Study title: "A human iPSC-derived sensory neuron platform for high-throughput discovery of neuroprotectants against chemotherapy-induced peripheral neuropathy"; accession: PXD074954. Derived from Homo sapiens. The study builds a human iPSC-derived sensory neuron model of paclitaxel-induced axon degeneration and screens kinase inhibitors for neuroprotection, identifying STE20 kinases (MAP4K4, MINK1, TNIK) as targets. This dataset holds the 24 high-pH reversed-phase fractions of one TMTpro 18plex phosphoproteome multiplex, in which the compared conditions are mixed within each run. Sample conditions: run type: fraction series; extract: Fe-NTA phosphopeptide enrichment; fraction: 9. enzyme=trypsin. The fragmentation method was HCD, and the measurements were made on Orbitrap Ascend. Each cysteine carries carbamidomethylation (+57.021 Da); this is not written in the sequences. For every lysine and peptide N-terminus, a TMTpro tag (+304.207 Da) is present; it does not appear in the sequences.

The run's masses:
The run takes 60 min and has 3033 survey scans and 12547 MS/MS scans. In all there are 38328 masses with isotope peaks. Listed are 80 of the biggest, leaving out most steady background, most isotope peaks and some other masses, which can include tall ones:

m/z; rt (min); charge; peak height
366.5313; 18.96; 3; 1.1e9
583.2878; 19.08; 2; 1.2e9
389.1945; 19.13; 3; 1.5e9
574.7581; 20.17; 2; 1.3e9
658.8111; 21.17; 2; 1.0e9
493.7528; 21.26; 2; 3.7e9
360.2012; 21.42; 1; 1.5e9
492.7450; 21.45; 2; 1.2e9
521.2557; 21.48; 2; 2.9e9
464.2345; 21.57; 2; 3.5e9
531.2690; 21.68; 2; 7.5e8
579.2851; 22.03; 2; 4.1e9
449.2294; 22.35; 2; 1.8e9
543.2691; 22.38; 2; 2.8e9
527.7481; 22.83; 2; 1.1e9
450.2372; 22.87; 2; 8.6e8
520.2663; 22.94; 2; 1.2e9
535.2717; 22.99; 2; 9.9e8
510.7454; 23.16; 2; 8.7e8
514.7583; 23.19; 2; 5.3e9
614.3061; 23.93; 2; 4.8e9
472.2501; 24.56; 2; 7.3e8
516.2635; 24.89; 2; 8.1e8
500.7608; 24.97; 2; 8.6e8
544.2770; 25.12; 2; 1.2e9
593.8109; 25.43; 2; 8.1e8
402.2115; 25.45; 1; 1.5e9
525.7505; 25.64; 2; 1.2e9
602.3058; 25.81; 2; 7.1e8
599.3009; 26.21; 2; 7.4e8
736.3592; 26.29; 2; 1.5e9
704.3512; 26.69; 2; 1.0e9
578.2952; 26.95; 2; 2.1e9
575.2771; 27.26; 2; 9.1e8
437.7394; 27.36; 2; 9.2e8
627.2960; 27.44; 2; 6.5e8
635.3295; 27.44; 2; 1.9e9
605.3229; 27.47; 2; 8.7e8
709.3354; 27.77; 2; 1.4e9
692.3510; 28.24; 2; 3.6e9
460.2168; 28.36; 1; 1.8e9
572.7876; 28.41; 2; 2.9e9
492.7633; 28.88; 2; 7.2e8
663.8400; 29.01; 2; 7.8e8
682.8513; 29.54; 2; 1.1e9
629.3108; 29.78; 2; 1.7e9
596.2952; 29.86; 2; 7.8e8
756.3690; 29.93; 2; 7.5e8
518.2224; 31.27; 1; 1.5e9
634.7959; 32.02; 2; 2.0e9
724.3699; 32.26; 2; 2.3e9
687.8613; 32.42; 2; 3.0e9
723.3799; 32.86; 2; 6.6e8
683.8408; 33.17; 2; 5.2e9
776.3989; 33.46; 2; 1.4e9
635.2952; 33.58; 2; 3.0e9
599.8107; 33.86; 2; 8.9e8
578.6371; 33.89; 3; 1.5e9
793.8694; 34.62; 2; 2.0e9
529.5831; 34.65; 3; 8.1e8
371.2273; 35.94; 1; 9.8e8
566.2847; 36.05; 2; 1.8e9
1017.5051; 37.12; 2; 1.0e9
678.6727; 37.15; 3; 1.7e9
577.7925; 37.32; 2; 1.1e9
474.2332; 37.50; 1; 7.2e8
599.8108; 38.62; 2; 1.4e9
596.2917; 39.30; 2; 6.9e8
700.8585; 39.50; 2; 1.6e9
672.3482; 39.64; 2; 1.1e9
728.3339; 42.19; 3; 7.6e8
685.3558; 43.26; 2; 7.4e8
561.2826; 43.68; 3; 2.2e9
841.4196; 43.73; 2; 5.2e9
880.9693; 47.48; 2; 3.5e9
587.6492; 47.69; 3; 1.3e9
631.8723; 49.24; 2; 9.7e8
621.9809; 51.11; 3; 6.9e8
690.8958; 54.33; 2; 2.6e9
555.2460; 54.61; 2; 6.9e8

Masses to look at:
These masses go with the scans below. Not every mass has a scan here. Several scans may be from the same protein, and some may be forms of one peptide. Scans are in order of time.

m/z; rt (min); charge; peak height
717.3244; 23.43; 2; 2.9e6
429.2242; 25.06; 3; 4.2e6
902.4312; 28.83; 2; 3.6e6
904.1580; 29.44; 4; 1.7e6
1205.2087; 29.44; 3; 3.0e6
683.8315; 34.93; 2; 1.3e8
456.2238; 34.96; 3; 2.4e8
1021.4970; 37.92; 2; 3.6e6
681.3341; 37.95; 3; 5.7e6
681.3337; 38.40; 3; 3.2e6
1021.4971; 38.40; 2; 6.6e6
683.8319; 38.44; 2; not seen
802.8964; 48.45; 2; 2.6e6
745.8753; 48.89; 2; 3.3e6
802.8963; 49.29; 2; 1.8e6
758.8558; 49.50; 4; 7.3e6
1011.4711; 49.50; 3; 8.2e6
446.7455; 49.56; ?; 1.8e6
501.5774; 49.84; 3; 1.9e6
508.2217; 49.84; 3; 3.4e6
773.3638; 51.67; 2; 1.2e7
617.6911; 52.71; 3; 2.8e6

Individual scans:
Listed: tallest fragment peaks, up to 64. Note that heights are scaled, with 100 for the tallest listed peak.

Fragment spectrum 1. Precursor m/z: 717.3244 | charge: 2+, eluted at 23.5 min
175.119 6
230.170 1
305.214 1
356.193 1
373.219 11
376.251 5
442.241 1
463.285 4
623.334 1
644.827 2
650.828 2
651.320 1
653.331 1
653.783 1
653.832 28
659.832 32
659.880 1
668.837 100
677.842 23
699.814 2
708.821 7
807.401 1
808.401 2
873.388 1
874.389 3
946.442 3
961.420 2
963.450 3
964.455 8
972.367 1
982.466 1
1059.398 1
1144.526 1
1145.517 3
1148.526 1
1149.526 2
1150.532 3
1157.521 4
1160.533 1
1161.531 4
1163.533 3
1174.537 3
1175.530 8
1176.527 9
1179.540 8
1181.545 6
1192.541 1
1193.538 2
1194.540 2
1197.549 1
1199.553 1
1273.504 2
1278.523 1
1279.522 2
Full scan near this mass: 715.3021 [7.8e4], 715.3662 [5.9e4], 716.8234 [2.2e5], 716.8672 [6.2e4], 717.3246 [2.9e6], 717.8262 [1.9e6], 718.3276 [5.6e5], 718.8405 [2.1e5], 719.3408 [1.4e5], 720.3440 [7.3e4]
Ranked matches:
* ASPSCSS[Phospho]PTR | 0.85
* ASPSCS[Phospho]SPTR | 0.05
The fragments leave the site open.
Assigned peaks, taking the likeliest candidate: 175.119 is y1+ | 305.214 is cleaved tag | 356.193 is y3-NH3+ | 373.219 is y3+ | 376.251 is b1+ | 442.241 is y4-H3PO4+ | 463.285 is b2+ | 807.401 is b5+ | 873.388 is y8-H3PO4+ | 963.450 is b7-H3PO4+

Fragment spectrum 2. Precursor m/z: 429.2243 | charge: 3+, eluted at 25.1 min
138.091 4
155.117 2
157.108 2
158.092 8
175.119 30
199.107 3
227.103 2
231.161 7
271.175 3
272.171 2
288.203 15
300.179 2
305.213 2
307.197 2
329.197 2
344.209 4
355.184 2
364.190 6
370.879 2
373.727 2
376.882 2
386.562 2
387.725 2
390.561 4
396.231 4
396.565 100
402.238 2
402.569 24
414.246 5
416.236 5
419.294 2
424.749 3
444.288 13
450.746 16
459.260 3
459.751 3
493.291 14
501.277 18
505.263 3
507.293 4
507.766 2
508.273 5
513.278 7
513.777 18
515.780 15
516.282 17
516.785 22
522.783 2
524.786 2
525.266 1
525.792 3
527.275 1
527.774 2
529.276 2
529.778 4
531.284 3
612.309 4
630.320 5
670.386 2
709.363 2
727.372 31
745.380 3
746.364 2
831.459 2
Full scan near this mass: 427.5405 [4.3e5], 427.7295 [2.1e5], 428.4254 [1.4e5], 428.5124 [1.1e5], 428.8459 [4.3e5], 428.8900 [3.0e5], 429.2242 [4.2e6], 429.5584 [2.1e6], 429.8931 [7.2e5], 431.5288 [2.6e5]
Ranked matches:
* RPESGS[Phospho]IR | 0.99
Assigned peaks: 157.108 is y1-H2O+ | 158.092 is y1-NH3+ | 175.119 is y1+ | 199.107 is internal-PE-CO | 227.103 is internal-PE | 231.161 is b1++ | 271.175 is y2-NH3+ | 288.203 is y2+ | 305.213 is cleaved tag | 344.209 is b3++ | 364.190 is y7-H3PO4++ | 387.725 is b4++ | 396.565 is precursor-H3PO4+++ | 414.246 is y4-H3PO4+ | 416.236 is b5++ | 450.746 is b6-H3PO4++ | 501.277 is y5-H3PO4+ | 507.293 is b7-H3PO4++ | 630.320 is y6-H3PO4+ | 670.386 is b3-NH3+ | 727.372 is y7-H3PO4+ | 831.459 is b5+

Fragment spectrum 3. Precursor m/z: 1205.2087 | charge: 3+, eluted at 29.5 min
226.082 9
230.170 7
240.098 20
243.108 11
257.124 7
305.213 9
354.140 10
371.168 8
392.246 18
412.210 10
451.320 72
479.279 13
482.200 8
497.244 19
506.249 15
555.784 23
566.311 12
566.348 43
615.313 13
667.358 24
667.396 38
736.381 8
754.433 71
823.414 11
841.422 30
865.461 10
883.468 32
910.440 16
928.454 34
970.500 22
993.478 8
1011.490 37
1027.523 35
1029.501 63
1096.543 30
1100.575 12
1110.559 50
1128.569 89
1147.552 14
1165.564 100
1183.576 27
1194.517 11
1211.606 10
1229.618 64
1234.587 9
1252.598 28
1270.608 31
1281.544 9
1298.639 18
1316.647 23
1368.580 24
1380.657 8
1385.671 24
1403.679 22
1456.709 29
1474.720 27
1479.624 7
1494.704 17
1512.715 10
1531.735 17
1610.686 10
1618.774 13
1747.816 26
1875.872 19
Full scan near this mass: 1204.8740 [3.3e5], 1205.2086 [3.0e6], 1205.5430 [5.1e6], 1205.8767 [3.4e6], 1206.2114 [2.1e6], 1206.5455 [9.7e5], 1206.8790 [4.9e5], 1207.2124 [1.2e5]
Ranked matches:
* SSSTSSSTVTSSAGSEQQNQSSS[Phospho]GSESTDK | 0.98
Assigned peaks: 243.108 is internal-QN | 257.124 is internal-QQ | 305.213 is cleaved tag | 371.168 is internal-QQN | 392.246 is b1+ | 451.320 is y1+ | 479.279 is b2+ | 566.311 is b3+ | 566.348 is y2+ | 667.358 is b4+ | 667.396 is y3+ | 736.381 is b5-H2O+ | 754.433 is y4+ | 823.414 is b6-H2O+ | 841.422 is b6+ | 865.461 is y5-H2O+ | 883.468 is y5+ | 910.440 is b7-H2O+ | 928.454 is b7+ | 970.500 is y6+ | 1011.490 is b8-H2O+ | 1027.523 is y7+ | 1029.501 is b8+ | 1096.543 is y8-H3PO4+ | 1100.575 is a9+ | 1110.559 is b9-H2O+ | 1128.569 is b9+ | 1183.576 is y9-H3PO4+ | 1194.517 is y8+ | 1211.606 is b10-H2O+ | 1229.618 is b10+ | 1270.608 is y10-H3PO4+ | 1281.544 is y9+ | 1298.639 is b11-H2O+ | 1316.647 is b11+ | 1368.580 is y10+ | 1385.671 is b12-H2O+ | 1403.679 is b12+ | 1456.709 is b13-H2O+ | 1474.720 is b13+ | 1479.624 is y11-NH3+ | 1512.715 is y12-H3PO4+ | 1531.735 is b14+ | 1610.686 is y12+ | 1618.774 is b15+ | 1747.816 is b16+ | 1875.872 is b17+

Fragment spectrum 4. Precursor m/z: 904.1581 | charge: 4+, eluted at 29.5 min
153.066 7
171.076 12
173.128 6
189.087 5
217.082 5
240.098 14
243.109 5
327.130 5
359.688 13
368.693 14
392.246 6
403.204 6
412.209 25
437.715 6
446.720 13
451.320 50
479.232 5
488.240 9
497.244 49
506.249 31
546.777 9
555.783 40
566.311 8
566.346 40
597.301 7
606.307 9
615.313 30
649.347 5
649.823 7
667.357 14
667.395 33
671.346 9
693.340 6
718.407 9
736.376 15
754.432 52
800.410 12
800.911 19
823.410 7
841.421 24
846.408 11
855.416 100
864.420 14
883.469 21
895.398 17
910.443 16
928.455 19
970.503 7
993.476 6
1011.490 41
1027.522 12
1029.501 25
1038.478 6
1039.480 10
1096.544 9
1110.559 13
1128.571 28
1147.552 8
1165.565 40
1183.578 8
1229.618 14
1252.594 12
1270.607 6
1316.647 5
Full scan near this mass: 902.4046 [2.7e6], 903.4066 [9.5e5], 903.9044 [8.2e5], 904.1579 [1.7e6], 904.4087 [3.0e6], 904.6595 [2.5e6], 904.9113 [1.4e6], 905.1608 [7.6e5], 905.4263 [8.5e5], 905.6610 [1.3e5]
The same neutral mass as scan 3, at another charge and at about the same time. Recurring here: scan 3's b11+, y1+, y2+, y3+, y4+, y5+, y6+ and y7+.
Ranked matches:
* SSSTSSSTVTSSAGSEQQNQSSS[Phospho]GSESTDK | 0.70
* SSSTSSSTVTSSAGSEQQNQSS[Phospho]SGSESTDK | 0.15
* SSSTSSSTVTSS[Phospho]AGSEQQNQSSSGSESTDK | 0.05
The fragments leave the site open.
Assigned peaks, taking the likeliest candidate: 171.076 is internal-ST-H2O | 189.087 is internal-ST | 217.082 is internal-SE | 243.109 is internal-QN | 392.246 is b1+ | 451.320 is y1+ | 566.311 is b3+ | 566.346 is y2+ | 649.347 is b4-H2O+ | 667.357 is b4+ | 667.395 is y3+ | 736.376 is b5-H2O+ | 754.432 is y4+ | 823.410 is b6-H2O+ | 841.421 is b6+ | 883.469 is y5+ | 910.443 is b7-H2O+ | 928.455 is b7+ | 970.503 is y6+ | 1011.490 is b8-H2O+ | 1027.522 is y7+ | 1029.501 is b8+ | 1096.544 is y8-H3PO4+ | 1110.559 is b9-H2O+ | 1128.571 is b9+ | 1183.578 is y9-H3PO4+ | 1229.618 is b10+ | 1270.607 is y10-H3PO4+ | 1316.647 is b11+

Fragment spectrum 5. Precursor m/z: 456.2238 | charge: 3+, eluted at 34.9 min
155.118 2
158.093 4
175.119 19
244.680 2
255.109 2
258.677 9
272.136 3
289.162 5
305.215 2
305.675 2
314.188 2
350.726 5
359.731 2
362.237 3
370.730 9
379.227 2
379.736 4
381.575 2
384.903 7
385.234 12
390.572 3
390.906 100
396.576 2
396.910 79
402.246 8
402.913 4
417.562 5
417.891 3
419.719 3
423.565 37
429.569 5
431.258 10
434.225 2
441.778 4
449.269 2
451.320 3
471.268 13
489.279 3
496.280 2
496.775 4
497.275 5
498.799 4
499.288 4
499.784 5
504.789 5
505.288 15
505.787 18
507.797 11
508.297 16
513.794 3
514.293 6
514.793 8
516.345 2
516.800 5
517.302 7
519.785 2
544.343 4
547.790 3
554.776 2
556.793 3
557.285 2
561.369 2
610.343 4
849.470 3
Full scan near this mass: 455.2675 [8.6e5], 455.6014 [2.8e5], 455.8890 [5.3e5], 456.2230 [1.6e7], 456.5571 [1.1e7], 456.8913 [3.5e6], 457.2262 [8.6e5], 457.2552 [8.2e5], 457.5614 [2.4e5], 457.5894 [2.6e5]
Ranked matches:
* GS[Phospho]LRS[Phospho]LNR | 0.99
Assigned peaks: 158.093 is y1-NH3+ | 175.119 is y1+ | 272.136 is y2-NH3+ | 289.162 is y2+ | 305.215 is cleaved tag | 314.188 is y5-H3PO4++ | 350.726 is b4-H3PO4++ | 362.237 is b1+ | 370.730 is y6-H3PO4++ | 402.246 is y3+ | 419.719 is y6++ | 423.565 is precursor-H3PO4+++ | 431.258 is b2-H3PO4+ | 434.225 is b5-H3PO4++ | 471.268 is y4-H3PO4+ | 544.343 is b3-H3PO4+ | 547.790 is b7-H3PO4++

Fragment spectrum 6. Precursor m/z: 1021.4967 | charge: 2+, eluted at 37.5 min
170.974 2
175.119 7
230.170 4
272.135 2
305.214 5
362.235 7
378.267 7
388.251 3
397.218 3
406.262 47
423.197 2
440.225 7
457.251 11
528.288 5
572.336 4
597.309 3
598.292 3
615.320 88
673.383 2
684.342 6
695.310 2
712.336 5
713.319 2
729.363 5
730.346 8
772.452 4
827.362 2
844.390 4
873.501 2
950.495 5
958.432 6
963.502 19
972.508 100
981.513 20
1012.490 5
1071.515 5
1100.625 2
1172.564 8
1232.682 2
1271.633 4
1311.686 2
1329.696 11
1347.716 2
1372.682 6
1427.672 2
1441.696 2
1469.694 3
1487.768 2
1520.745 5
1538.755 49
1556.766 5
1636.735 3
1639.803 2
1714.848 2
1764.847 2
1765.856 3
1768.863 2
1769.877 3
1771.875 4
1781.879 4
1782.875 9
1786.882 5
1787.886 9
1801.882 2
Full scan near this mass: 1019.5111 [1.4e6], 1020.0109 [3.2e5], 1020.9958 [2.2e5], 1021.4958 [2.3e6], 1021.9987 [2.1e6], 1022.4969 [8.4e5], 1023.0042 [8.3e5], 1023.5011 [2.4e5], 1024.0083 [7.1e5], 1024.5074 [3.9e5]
Ranked matches:
* TPST[Phospho]VTLNNN[Deamidated]SAPANR | 0.90
Assigned peaks: 175.119 is y1+ | 272.135 is y2-NH3+ | 305.214 is cleaved tag | 378.267 is a1+ | 406.262 is b1+ | 440.225 is y4-NH3+ | 457.251 is y4+ | 528.288 is y5+ | 572.336 is b3-H2O+ | 597.309 is y6-H2O+ | 598.292 is y6-NH3+ | 615.320 is y6+ | 673.383 is b4-H3PO4+ | 712.336 is y7-H2O+ | 713.319 is y7-NH3+ | 730.346 is y7+ | 772.452 is b5-H3PO4+ | 827.362 is y8-NH3+ | 844.390 is y8+ | 873.501 is b6-H3PO4+ | 958.432 is y9+ | 972.508 is precursor-H3PO4++ | 1012.490 is precursor-H2O++ | 1071.515 is y10+ | 1100.625 is b8-H3PO4+ | 1172.564 is y11+ | 1271.633 is y12+ | 1329.696 is b10-H3PO4+ | 1427.672 is b10+ | 1441.696 is y14-H3PO4+ | 1487.768 is b12-H3PO4+ | 1538.755 is y15-H3PO4+ | 1636.735 is y15+

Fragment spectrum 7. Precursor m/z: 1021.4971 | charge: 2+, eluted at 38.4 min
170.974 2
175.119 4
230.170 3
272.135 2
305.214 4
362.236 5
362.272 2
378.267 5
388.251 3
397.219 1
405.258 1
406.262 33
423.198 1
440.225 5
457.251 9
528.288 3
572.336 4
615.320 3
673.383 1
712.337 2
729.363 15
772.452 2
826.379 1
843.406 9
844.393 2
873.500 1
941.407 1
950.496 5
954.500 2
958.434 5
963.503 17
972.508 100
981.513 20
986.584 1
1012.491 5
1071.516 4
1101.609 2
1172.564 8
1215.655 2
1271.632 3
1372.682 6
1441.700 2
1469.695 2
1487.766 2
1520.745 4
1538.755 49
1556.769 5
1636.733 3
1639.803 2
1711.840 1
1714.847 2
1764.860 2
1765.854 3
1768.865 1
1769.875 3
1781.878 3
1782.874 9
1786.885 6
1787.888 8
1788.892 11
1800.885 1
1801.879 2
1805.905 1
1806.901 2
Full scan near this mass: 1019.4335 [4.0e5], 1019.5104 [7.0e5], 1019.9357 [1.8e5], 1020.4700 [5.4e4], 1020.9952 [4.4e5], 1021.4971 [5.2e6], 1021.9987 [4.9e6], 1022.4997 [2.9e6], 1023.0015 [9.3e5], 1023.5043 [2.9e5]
The same precursor as scan 6. A modification may sit on another residue here, which would move the fragments between the two sites. Recurring here: scan 6's b1+, y1+, y4+, y5+, y6+, y9+, y10+ and y15+.
Ranked matches:
* TPSTVT[Phospho]LN[Deamidated]NNSAPANR | 0.85
Assigned peaks: 175.119 is y1+ | 272.135 is y2-NH3+ | 305.214 is cleaved tag | 378.267 is a1+ | 406.262 is b1+ | 440.225 is y4-NH3+ | 457.251 is y4+ | 528.288 is y5+ | 572.336 is b3-H2O+ | 615.320 is y6+ | 673.383 is b4-H2O+ | 712.337 is y7-NH3+ | 729.363 is y7+ | 772.452 is b5-H2O+ | 826.379 is y8-NH3+ | 843.406 is y8+ | 873.500 is b6-H3PO4+ | 941.407 is y9-NH3+ | 958.434 is y9+ | 972.508 is precursor-H3PO4++ | 986.584 is b7-H3PO4+ | 1012.491 is precursor-H2O++ | 1071.516 is y10+ | 1101.609 is b8-H3PO4+ | 1215.655 is b9-H3PO4+ | 1441.700 is y14-H3PO4+ | 1487.766 is b12-H3PO4+ | 1538.755 is y15-H3PO4+ | 1636.733 is y15+

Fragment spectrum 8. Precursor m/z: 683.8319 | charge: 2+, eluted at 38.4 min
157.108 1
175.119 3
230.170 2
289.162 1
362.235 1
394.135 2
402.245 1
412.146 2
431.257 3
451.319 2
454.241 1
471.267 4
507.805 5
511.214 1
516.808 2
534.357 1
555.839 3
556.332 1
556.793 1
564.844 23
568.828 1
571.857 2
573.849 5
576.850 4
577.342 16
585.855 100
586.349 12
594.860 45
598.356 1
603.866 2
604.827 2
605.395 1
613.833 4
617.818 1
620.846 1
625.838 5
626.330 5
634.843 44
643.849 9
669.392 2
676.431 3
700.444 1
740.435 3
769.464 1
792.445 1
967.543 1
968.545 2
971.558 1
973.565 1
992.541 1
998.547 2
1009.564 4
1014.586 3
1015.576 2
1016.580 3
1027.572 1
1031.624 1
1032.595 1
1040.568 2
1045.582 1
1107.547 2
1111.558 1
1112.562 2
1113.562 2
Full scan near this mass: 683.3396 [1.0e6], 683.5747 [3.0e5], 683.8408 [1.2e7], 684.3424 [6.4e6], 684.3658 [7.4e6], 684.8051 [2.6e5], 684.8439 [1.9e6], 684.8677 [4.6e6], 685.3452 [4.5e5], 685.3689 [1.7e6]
The same neutral mass as scan 5, at another charge, but 4 min later. Recurring here: that scan's b1+, y1+, y2+ and y3+.
Ranked matches:
* GS[Phospho]LRS[Phospho]LNR | 0.99
Assigned peaks: 157.108 is y1-H2O+ | 175.119 is y1+ | 289.162 is y2+ | 362.235 is b1+ | 402.245 is y3+ | 431.257 is b2-H3PO4+ | 471.267 is y4-H3PO4+ | 511.214 is b2-H2O+ | 634.843 is precursor-H3PO4++ | 700.444 is b4-H3PO4+

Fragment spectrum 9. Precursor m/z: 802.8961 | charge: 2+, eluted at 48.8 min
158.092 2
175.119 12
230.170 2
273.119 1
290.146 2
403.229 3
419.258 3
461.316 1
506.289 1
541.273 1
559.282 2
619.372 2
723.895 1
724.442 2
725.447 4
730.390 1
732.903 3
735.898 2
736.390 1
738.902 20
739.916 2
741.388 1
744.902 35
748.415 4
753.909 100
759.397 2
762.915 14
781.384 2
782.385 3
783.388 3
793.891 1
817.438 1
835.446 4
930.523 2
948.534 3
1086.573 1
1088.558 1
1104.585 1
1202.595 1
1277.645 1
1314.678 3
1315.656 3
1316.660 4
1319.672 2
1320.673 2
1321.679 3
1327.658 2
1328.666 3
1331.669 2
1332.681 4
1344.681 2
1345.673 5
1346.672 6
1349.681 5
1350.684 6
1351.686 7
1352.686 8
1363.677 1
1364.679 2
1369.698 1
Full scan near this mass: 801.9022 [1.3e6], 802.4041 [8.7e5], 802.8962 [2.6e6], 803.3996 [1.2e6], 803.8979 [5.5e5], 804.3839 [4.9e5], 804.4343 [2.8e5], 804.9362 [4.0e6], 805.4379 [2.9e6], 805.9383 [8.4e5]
Ranked matches:
* NSLESIS[Phospho]SIDR | 0.55
* NSLESISS[Phospho]IDR | 0.45
The fragments leave the site open.
Assigned peaks, taking the likeliest candidate: 158.092 is y1-NH3+ | 175.119 is y1+ | 273.119 is y2-NH3+ | 290.146 is y2+ | 403.229 is y3+ | 419.258 is b1+ | 506.289 is b2+ | 559.282 is y5-H3PO4+ | 619.372 is b3+ | 748.415 is b4+ | 753.909 is precursor-H3PO4++ | 759.397 is y7-H3PO4+ | 793.891 is precursor-H2O++ | 817.438 is b5-H2O+ | 835.446 is b5+ | 930.523 is b6-H2O+ | 948.534 is b6+ | 1088.558 is y10-H3PO4+ | 1104.585 is b8-H3PO4+ | 1315.656 is b9+ | 1316.660 is b9+ iso1

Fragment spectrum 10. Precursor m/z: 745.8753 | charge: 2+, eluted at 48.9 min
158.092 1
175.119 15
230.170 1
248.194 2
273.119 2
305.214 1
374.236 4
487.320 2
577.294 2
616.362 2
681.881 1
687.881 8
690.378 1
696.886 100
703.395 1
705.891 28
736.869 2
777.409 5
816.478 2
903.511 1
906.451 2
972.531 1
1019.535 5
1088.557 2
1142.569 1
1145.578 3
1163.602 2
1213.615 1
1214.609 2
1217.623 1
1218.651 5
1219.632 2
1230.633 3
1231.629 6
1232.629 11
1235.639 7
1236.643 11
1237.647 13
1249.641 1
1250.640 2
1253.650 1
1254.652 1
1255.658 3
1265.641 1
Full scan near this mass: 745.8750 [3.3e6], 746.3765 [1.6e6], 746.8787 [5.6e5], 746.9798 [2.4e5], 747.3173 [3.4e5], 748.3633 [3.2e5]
Ranked matches:
* S[Phospho]LESISSIDR | 0.99
Assigned peaks: 158.092 is y1-NH3+ | 175.119 is y1+ | 273.119 is y2-NH3+ | 305.214 is cleaved tag | 487.320 is b2-H3PO4+ | 577.294 is y5+ | 616.362 is b3-H3PO4+ | 690.378 is y6+ | 696.886 is precursor-H3PO4++ | 703.395 is b4-H3PO4+ | 736.869 is precursor-H2O++ | 777.409 is y7+ | 816.478 is b5-H3PO4+ | 903.511 is b6-H3PO4+ | 906.451 is y8+ | 1019.535 is y9+ | 1218.651 is b9-H3PO4+

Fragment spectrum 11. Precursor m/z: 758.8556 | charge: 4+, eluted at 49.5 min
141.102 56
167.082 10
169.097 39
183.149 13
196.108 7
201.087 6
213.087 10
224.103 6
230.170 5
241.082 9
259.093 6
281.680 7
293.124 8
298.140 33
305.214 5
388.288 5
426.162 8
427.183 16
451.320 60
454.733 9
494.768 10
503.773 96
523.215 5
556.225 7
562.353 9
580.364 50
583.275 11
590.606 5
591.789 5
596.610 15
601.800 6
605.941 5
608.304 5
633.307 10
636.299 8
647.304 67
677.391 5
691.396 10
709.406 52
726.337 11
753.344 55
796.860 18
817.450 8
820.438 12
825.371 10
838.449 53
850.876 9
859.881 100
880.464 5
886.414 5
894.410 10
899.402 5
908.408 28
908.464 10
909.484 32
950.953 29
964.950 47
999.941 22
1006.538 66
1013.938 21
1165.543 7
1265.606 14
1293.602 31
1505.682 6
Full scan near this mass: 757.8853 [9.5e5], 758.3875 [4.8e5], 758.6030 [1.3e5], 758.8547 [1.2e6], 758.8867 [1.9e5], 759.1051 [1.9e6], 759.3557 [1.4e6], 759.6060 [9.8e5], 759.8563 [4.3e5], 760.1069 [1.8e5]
Ranked matches:
* RSEACPCQPDSGS[Phospho]PLPAEEEK | 0.99
Assigned peaks: 141.102 is internal-PA-CO | 169.097 is internal-PA | 201.087 is internal-EA | 213.087 is internal-PD | 241.082 is internal-EE-H2O | 259.093 is internal-EE | 281.680 is y2-H2O++ | 298.140 is internal-PAE | 305.214 is cleaved tag | 427.183 is internal-PAEE | 451.320 is y1+ | 454.733 is b5++ | 494.768 is y6-H2O++ | 503.773 is y6++ | 556.225 is internal-PAEEE | 562.353 is y2-H2O+ | 580.364 is y2+ | 583.275 is b7++ | 647.304 is b8++ | 677.391 is b3+ | 691.396 is y3-H2O+ | 709.406 is y3+ | 753.344 is b10++ | 796.860 is b11++ | 820.438 is y4-H2O+ | 825.371 is b12++ | 838.449 is y4+ | 859.881 is b13-H3PO4++ | 880.464 is a5+ | 908.408 is b14-H3PO4++ | 908.464 is b5+ | 909.484 is y5+ | 964.950 is b15-H3PO4++ | 1006.538 is y6+ | 1013.938 is b15++ | 1165.543 is b7+ | 1265.606 is a8+ | 1293.602 is b8+ | 1505.682 is b10+

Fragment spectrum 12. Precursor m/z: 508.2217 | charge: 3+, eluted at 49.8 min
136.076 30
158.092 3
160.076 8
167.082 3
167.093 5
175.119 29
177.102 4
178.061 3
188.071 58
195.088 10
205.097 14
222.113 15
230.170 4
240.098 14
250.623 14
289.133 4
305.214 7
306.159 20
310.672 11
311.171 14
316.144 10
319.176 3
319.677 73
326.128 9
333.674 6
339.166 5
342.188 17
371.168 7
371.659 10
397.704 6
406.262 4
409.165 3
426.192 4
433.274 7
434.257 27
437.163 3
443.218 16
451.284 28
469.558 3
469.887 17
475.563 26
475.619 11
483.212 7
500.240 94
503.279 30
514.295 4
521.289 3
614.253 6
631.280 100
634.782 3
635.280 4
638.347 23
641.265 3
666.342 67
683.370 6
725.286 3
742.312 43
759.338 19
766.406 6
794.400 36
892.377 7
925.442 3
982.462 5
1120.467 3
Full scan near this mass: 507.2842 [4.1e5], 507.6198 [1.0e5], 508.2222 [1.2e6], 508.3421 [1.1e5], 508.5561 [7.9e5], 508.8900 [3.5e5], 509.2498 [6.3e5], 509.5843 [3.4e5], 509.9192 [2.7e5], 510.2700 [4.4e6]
Ranked matches:
* ES[Phospho]YQMGHMR | 0.99
Assigned peaks: 136.076 is imm(Y) | 158.092 is y1-NH3+ | 167.093 is internal-GH-CO | 175.119 is y1+ | 195.088 is internal-GH | 222.113 is y3++ | 250.623 is y4++ | 289.133 is y2-NH3+ | 305.214 is cleaved tag | 306.159 is y2+ | 316.144 is y5++ | 326.128 is internal-MGH | 371.659 is y6-NH3++ | 406.262 is a1+ | 426.192 is y3-NH3+ | 434.257 is b1+ | 443.218 is y3+ | 475.563 is precursor-H3PO4+++ | 483.212 is y4-NH3+ | 500.240 is y4+ | 503.279 is b2-H3PO4+ | 614.253 is y5-NH3+ | 631.280 is y5+ | 666.342 is b3-H3PO4+ | 742.312 is y6-NH3+ | 759.338 is y6+ | 794.400 is b4-H3PO4+ | 892.377 is b4+ | 925.442 is b5-H3PO4+ | 982.462 is b6-H3PO4+

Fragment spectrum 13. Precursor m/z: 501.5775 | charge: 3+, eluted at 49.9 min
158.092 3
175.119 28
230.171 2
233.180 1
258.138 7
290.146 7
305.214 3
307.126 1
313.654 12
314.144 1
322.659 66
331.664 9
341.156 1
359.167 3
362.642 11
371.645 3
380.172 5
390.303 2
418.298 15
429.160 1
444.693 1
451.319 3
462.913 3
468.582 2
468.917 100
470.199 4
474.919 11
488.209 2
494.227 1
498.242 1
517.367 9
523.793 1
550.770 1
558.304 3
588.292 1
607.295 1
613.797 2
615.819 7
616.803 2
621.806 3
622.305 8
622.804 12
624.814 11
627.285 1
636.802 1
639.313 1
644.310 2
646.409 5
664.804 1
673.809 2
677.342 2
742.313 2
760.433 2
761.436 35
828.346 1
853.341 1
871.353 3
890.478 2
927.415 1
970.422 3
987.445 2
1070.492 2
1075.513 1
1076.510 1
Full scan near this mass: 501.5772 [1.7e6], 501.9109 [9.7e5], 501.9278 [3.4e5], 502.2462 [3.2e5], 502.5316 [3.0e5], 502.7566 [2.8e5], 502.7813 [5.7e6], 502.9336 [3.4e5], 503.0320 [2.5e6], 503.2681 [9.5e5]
Ranked matches:
* LVEDERS[Phospho]DR | 0.99
Assigned peaks: 158.092 is y1-NH3+ | 175.119 is y1+ | 258.138 is y4-H3PO4++ | 290.146 is y2+ | 305.214 is cleaved tag | 307.126 is y4++ | 322.659 is y5-H3PO4++ | 359.167 is y3-H3PO4+ | 362.642 is y5-H2O++ | 371.645 is y5++ | 380.172 is y6-H3PO4++ | 390.303 is a1+ | 418.298 is b1+ | 429.160 is y6++ | 444.693 is y7-H3PO4++ | 468.917 is precursor-H3PO4+++ | 494.227 is y8-H3PO4++ | 517.367 is b2+ | 523.793 is b6++ | 558.304 is b7-H3PO4++ | 607.295 is b7++ | 615.819 is b8-H3PO4++ | 644.310 is y5-H3PO4+ | 646.409 is b3+ | 664.804 is b8++ | 761.436 is b4+ | 890.478 is b5+ | 987.445 is y8-H3PO4+

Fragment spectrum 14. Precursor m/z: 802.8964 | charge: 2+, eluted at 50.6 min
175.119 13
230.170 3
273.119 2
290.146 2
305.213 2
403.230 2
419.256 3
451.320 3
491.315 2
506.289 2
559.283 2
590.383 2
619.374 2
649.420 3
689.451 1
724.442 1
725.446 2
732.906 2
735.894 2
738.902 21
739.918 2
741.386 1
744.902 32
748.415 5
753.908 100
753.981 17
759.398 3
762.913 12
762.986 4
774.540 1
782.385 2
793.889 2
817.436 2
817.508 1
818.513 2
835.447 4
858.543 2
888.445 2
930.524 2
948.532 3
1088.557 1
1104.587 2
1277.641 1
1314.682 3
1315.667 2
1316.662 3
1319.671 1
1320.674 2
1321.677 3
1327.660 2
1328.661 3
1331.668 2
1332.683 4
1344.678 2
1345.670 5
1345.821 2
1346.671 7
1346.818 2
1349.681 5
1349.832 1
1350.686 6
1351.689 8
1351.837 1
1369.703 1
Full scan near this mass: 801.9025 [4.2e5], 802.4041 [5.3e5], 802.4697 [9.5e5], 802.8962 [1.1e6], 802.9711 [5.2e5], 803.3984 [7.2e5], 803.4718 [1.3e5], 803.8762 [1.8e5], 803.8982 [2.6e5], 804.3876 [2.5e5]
Ranked matches:
* NSLESIS[Phospho]SIDR | 0.55
* NSLESISS[Phospho]IDR | 0.45
The fragments leave the site open.
Assigned peaks, taking the likeliest candidate: 175.119 is y1+ | 273.119 is y2-NH3+ | 290.146 is y2+ | 305.213 is cleaved tag | 403.230 is y3+ | 419.256 is b1+ | 506.289 is b2+ | 559.283 is y5-H3PO4+ | 619.374 is b3+ | 748.415 is b4+ | 753.908 is precursor-H3PO4++ | 759.398 is y7-H3PO4+ | 793.889 is precursor-H2O++ | 817.436 is b5-H2O+ | 835.447 is b5+ | 888.445 is y8-H3PO4+ | 930.524 is b6-H2O+ | 948.532 is b6+ | 1088.557 is y10-H3PO4+ | 1104.587 is b8-H3PO4+

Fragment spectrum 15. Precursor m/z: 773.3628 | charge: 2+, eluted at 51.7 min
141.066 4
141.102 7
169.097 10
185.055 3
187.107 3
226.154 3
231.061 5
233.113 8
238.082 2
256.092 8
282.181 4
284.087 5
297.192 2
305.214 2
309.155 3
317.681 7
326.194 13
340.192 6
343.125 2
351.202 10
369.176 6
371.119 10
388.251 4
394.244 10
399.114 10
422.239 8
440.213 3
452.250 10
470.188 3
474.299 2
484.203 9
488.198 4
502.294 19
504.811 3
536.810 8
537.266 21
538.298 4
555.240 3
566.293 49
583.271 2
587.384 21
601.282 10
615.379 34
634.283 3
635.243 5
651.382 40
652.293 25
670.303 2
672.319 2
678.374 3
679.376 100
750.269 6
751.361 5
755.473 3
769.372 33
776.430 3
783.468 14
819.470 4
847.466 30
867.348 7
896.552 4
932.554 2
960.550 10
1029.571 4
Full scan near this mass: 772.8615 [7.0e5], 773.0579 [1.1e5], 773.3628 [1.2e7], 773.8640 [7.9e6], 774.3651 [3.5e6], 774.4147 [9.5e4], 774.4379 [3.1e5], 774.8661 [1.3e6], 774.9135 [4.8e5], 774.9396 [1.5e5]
Ranked matches:
* M[Oxidation]NIPALS[Phospho]ADDV | 0.99
Assigned peaks: 141.102 is internal-PA-CO | 169.097 is internal-PA | 231.061 is internal-DD | 233.113 is y2+ | 282.181 is internal-IPA | 305.214 is cleaved tag | 452.250 is b1+ | 488.198 is y5-H3PO4+ | 502.294 is b2-CH4SO+ | 538.298 is a2+ | 566.293 is b2+ | 601.282 is y6-H3PO4+ | 615.379 is b3-CH4SO+ | 635.243 is internal-PALS[Phospho]AD | 651.382 is a3+ | 672.319 is y7-H3PO4+ | 679.376 is b3+ | 769.372 is y8-H3PO4+ | 776.430 is b4+ | 783.468 is b5-CH4SO+ | 819.470 is a5+ | 847.466 is b5+ | 867.348 is y8+ | 896.552 is b6-CH4SO+ | 932.554 is a6+ | 960.550 is b6+ | 1029.571 is b7-H3PO4+

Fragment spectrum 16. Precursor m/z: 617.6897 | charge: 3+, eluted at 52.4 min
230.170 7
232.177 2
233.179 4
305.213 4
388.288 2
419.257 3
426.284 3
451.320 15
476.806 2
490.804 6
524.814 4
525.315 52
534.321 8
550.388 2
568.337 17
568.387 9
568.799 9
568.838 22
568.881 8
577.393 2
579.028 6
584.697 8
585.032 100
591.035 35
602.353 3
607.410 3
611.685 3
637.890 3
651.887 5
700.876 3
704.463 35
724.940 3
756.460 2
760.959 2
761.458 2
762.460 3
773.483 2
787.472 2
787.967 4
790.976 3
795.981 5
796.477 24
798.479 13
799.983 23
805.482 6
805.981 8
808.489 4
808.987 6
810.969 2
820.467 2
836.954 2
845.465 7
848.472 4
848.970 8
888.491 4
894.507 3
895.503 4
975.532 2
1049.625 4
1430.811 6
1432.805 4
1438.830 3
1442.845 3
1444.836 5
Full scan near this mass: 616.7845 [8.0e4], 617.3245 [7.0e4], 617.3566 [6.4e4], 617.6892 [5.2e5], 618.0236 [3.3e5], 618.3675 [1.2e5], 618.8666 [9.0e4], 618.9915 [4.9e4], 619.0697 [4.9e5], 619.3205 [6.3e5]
Ranked matches:
* NKES[Phospho]PGVK | 0.99
Assigned peaks: 305.213 is cleaved tag | 419.257 is b1+ | 426.284 is b2++ | 451.320 is y1+ | 490.804 is b3++ | 525.315 is b4-H3PO4++ | 550.388 is y2+ | 585.032 is precursor-H3PO4+++ | 602.353 is b6-H3PO4++ | 607.410 is y3+ | 611.685 is precursor-H2O+++ | 651.887 is b7-H3PO4++ | 700.876 is b7++ | 704.463 is y4+ | 773.483 is y5-H3PO4+ | 1049.625 is b4-H3PO4+ | 1432.805 is y7+

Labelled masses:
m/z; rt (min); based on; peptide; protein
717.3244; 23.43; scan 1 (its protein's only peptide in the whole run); ASPSCSS[Phospho]PTR (site uncertain); NOPCHAP1 (rests on one peptide)
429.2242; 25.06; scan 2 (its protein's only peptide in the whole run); RPESGS[Phospho]IR; SRGAP2 (rests on one peptide)
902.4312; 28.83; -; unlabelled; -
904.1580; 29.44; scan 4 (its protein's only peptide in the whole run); SSSTSSSTVTSSAGSEQQNQSSS[Phospho]GSESTDK (site uncertain); RYBP (rests on one peptide)
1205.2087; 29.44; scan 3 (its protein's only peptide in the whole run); SSSTSSSTVTSSAGSEQQNQSSS[Phospho]GSESTDK; RYBP (rests on one peptide)
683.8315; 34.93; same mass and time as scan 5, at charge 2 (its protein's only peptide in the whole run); GS[Phospho]LRS[Phospho]LNR; CHL1 (rests on one peptide)
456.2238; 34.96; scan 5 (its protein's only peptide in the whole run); GS[Phospho]LRS[Phospho]LNR; CHL1 (rests on one peptide)
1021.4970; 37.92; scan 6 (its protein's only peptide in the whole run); TPST[Phospho]VTLNNN[Deamidated]SAPANR; KIDINS220 (rests on one peptide)
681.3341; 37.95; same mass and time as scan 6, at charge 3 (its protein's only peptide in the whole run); TPST[Phospho]VTLNNN[Deamidated]SAPANR; KIDINS220 (rests on one peptide)
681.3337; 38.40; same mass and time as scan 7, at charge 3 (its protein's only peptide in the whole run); TPSTVT[Phospho]LN[Deamidated]NNSAPANR; KIDINS220 (rests on one peptide)
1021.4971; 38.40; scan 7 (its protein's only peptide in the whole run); TPSTVT[Phospho]LN[Deamidated]NNSAPANR; KIDINS220 (rests on one peptide)
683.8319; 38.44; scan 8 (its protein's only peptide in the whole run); GS[Phospho]LRS[Phospho]LNR; CHL1 (rests on one peptide)
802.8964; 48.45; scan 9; NSLESIS[Phospho]SIDR (site uncertain); SCRIB
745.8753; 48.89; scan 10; S[Phospho]LESISSIDR; SCRIB
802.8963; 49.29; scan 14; NSLESIS[Phospho]SIDR (site uncertain); SCRIB
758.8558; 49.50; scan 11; RSEACPCQPDSGS[Phospho]PLPAEEEK; SCRIB
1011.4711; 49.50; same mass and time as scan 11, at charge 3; RSEACPCQPDSGS[Phospho]PLPAEEEK; SCRIB
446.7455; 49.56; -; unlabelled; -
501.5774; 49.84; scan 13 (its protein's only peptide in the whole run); LVEDERS[Phospho]DR; CERS2 (rests on one peptide)
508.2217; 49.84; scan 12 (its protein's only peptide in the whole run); ES[Phospho]YQMGHMR; ADAM10 (rests on one peptide)
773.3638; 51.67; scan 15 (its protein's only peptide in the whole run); M[Oxidation]NIPALS[Phospho]ADDV; WWC1 (rests on one peptide)
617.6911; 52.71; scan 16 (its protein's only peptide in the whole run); NKES[Phospho]PGVK; PCDH19 (rests on one peptide)

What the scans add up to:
- Scans 9, 10, 11 and 14: 3 peptides of Protein scribble homolog (SCRIB, Q14160). These scans cover residues 492-512 and 1219-1229 of its 1655 residues.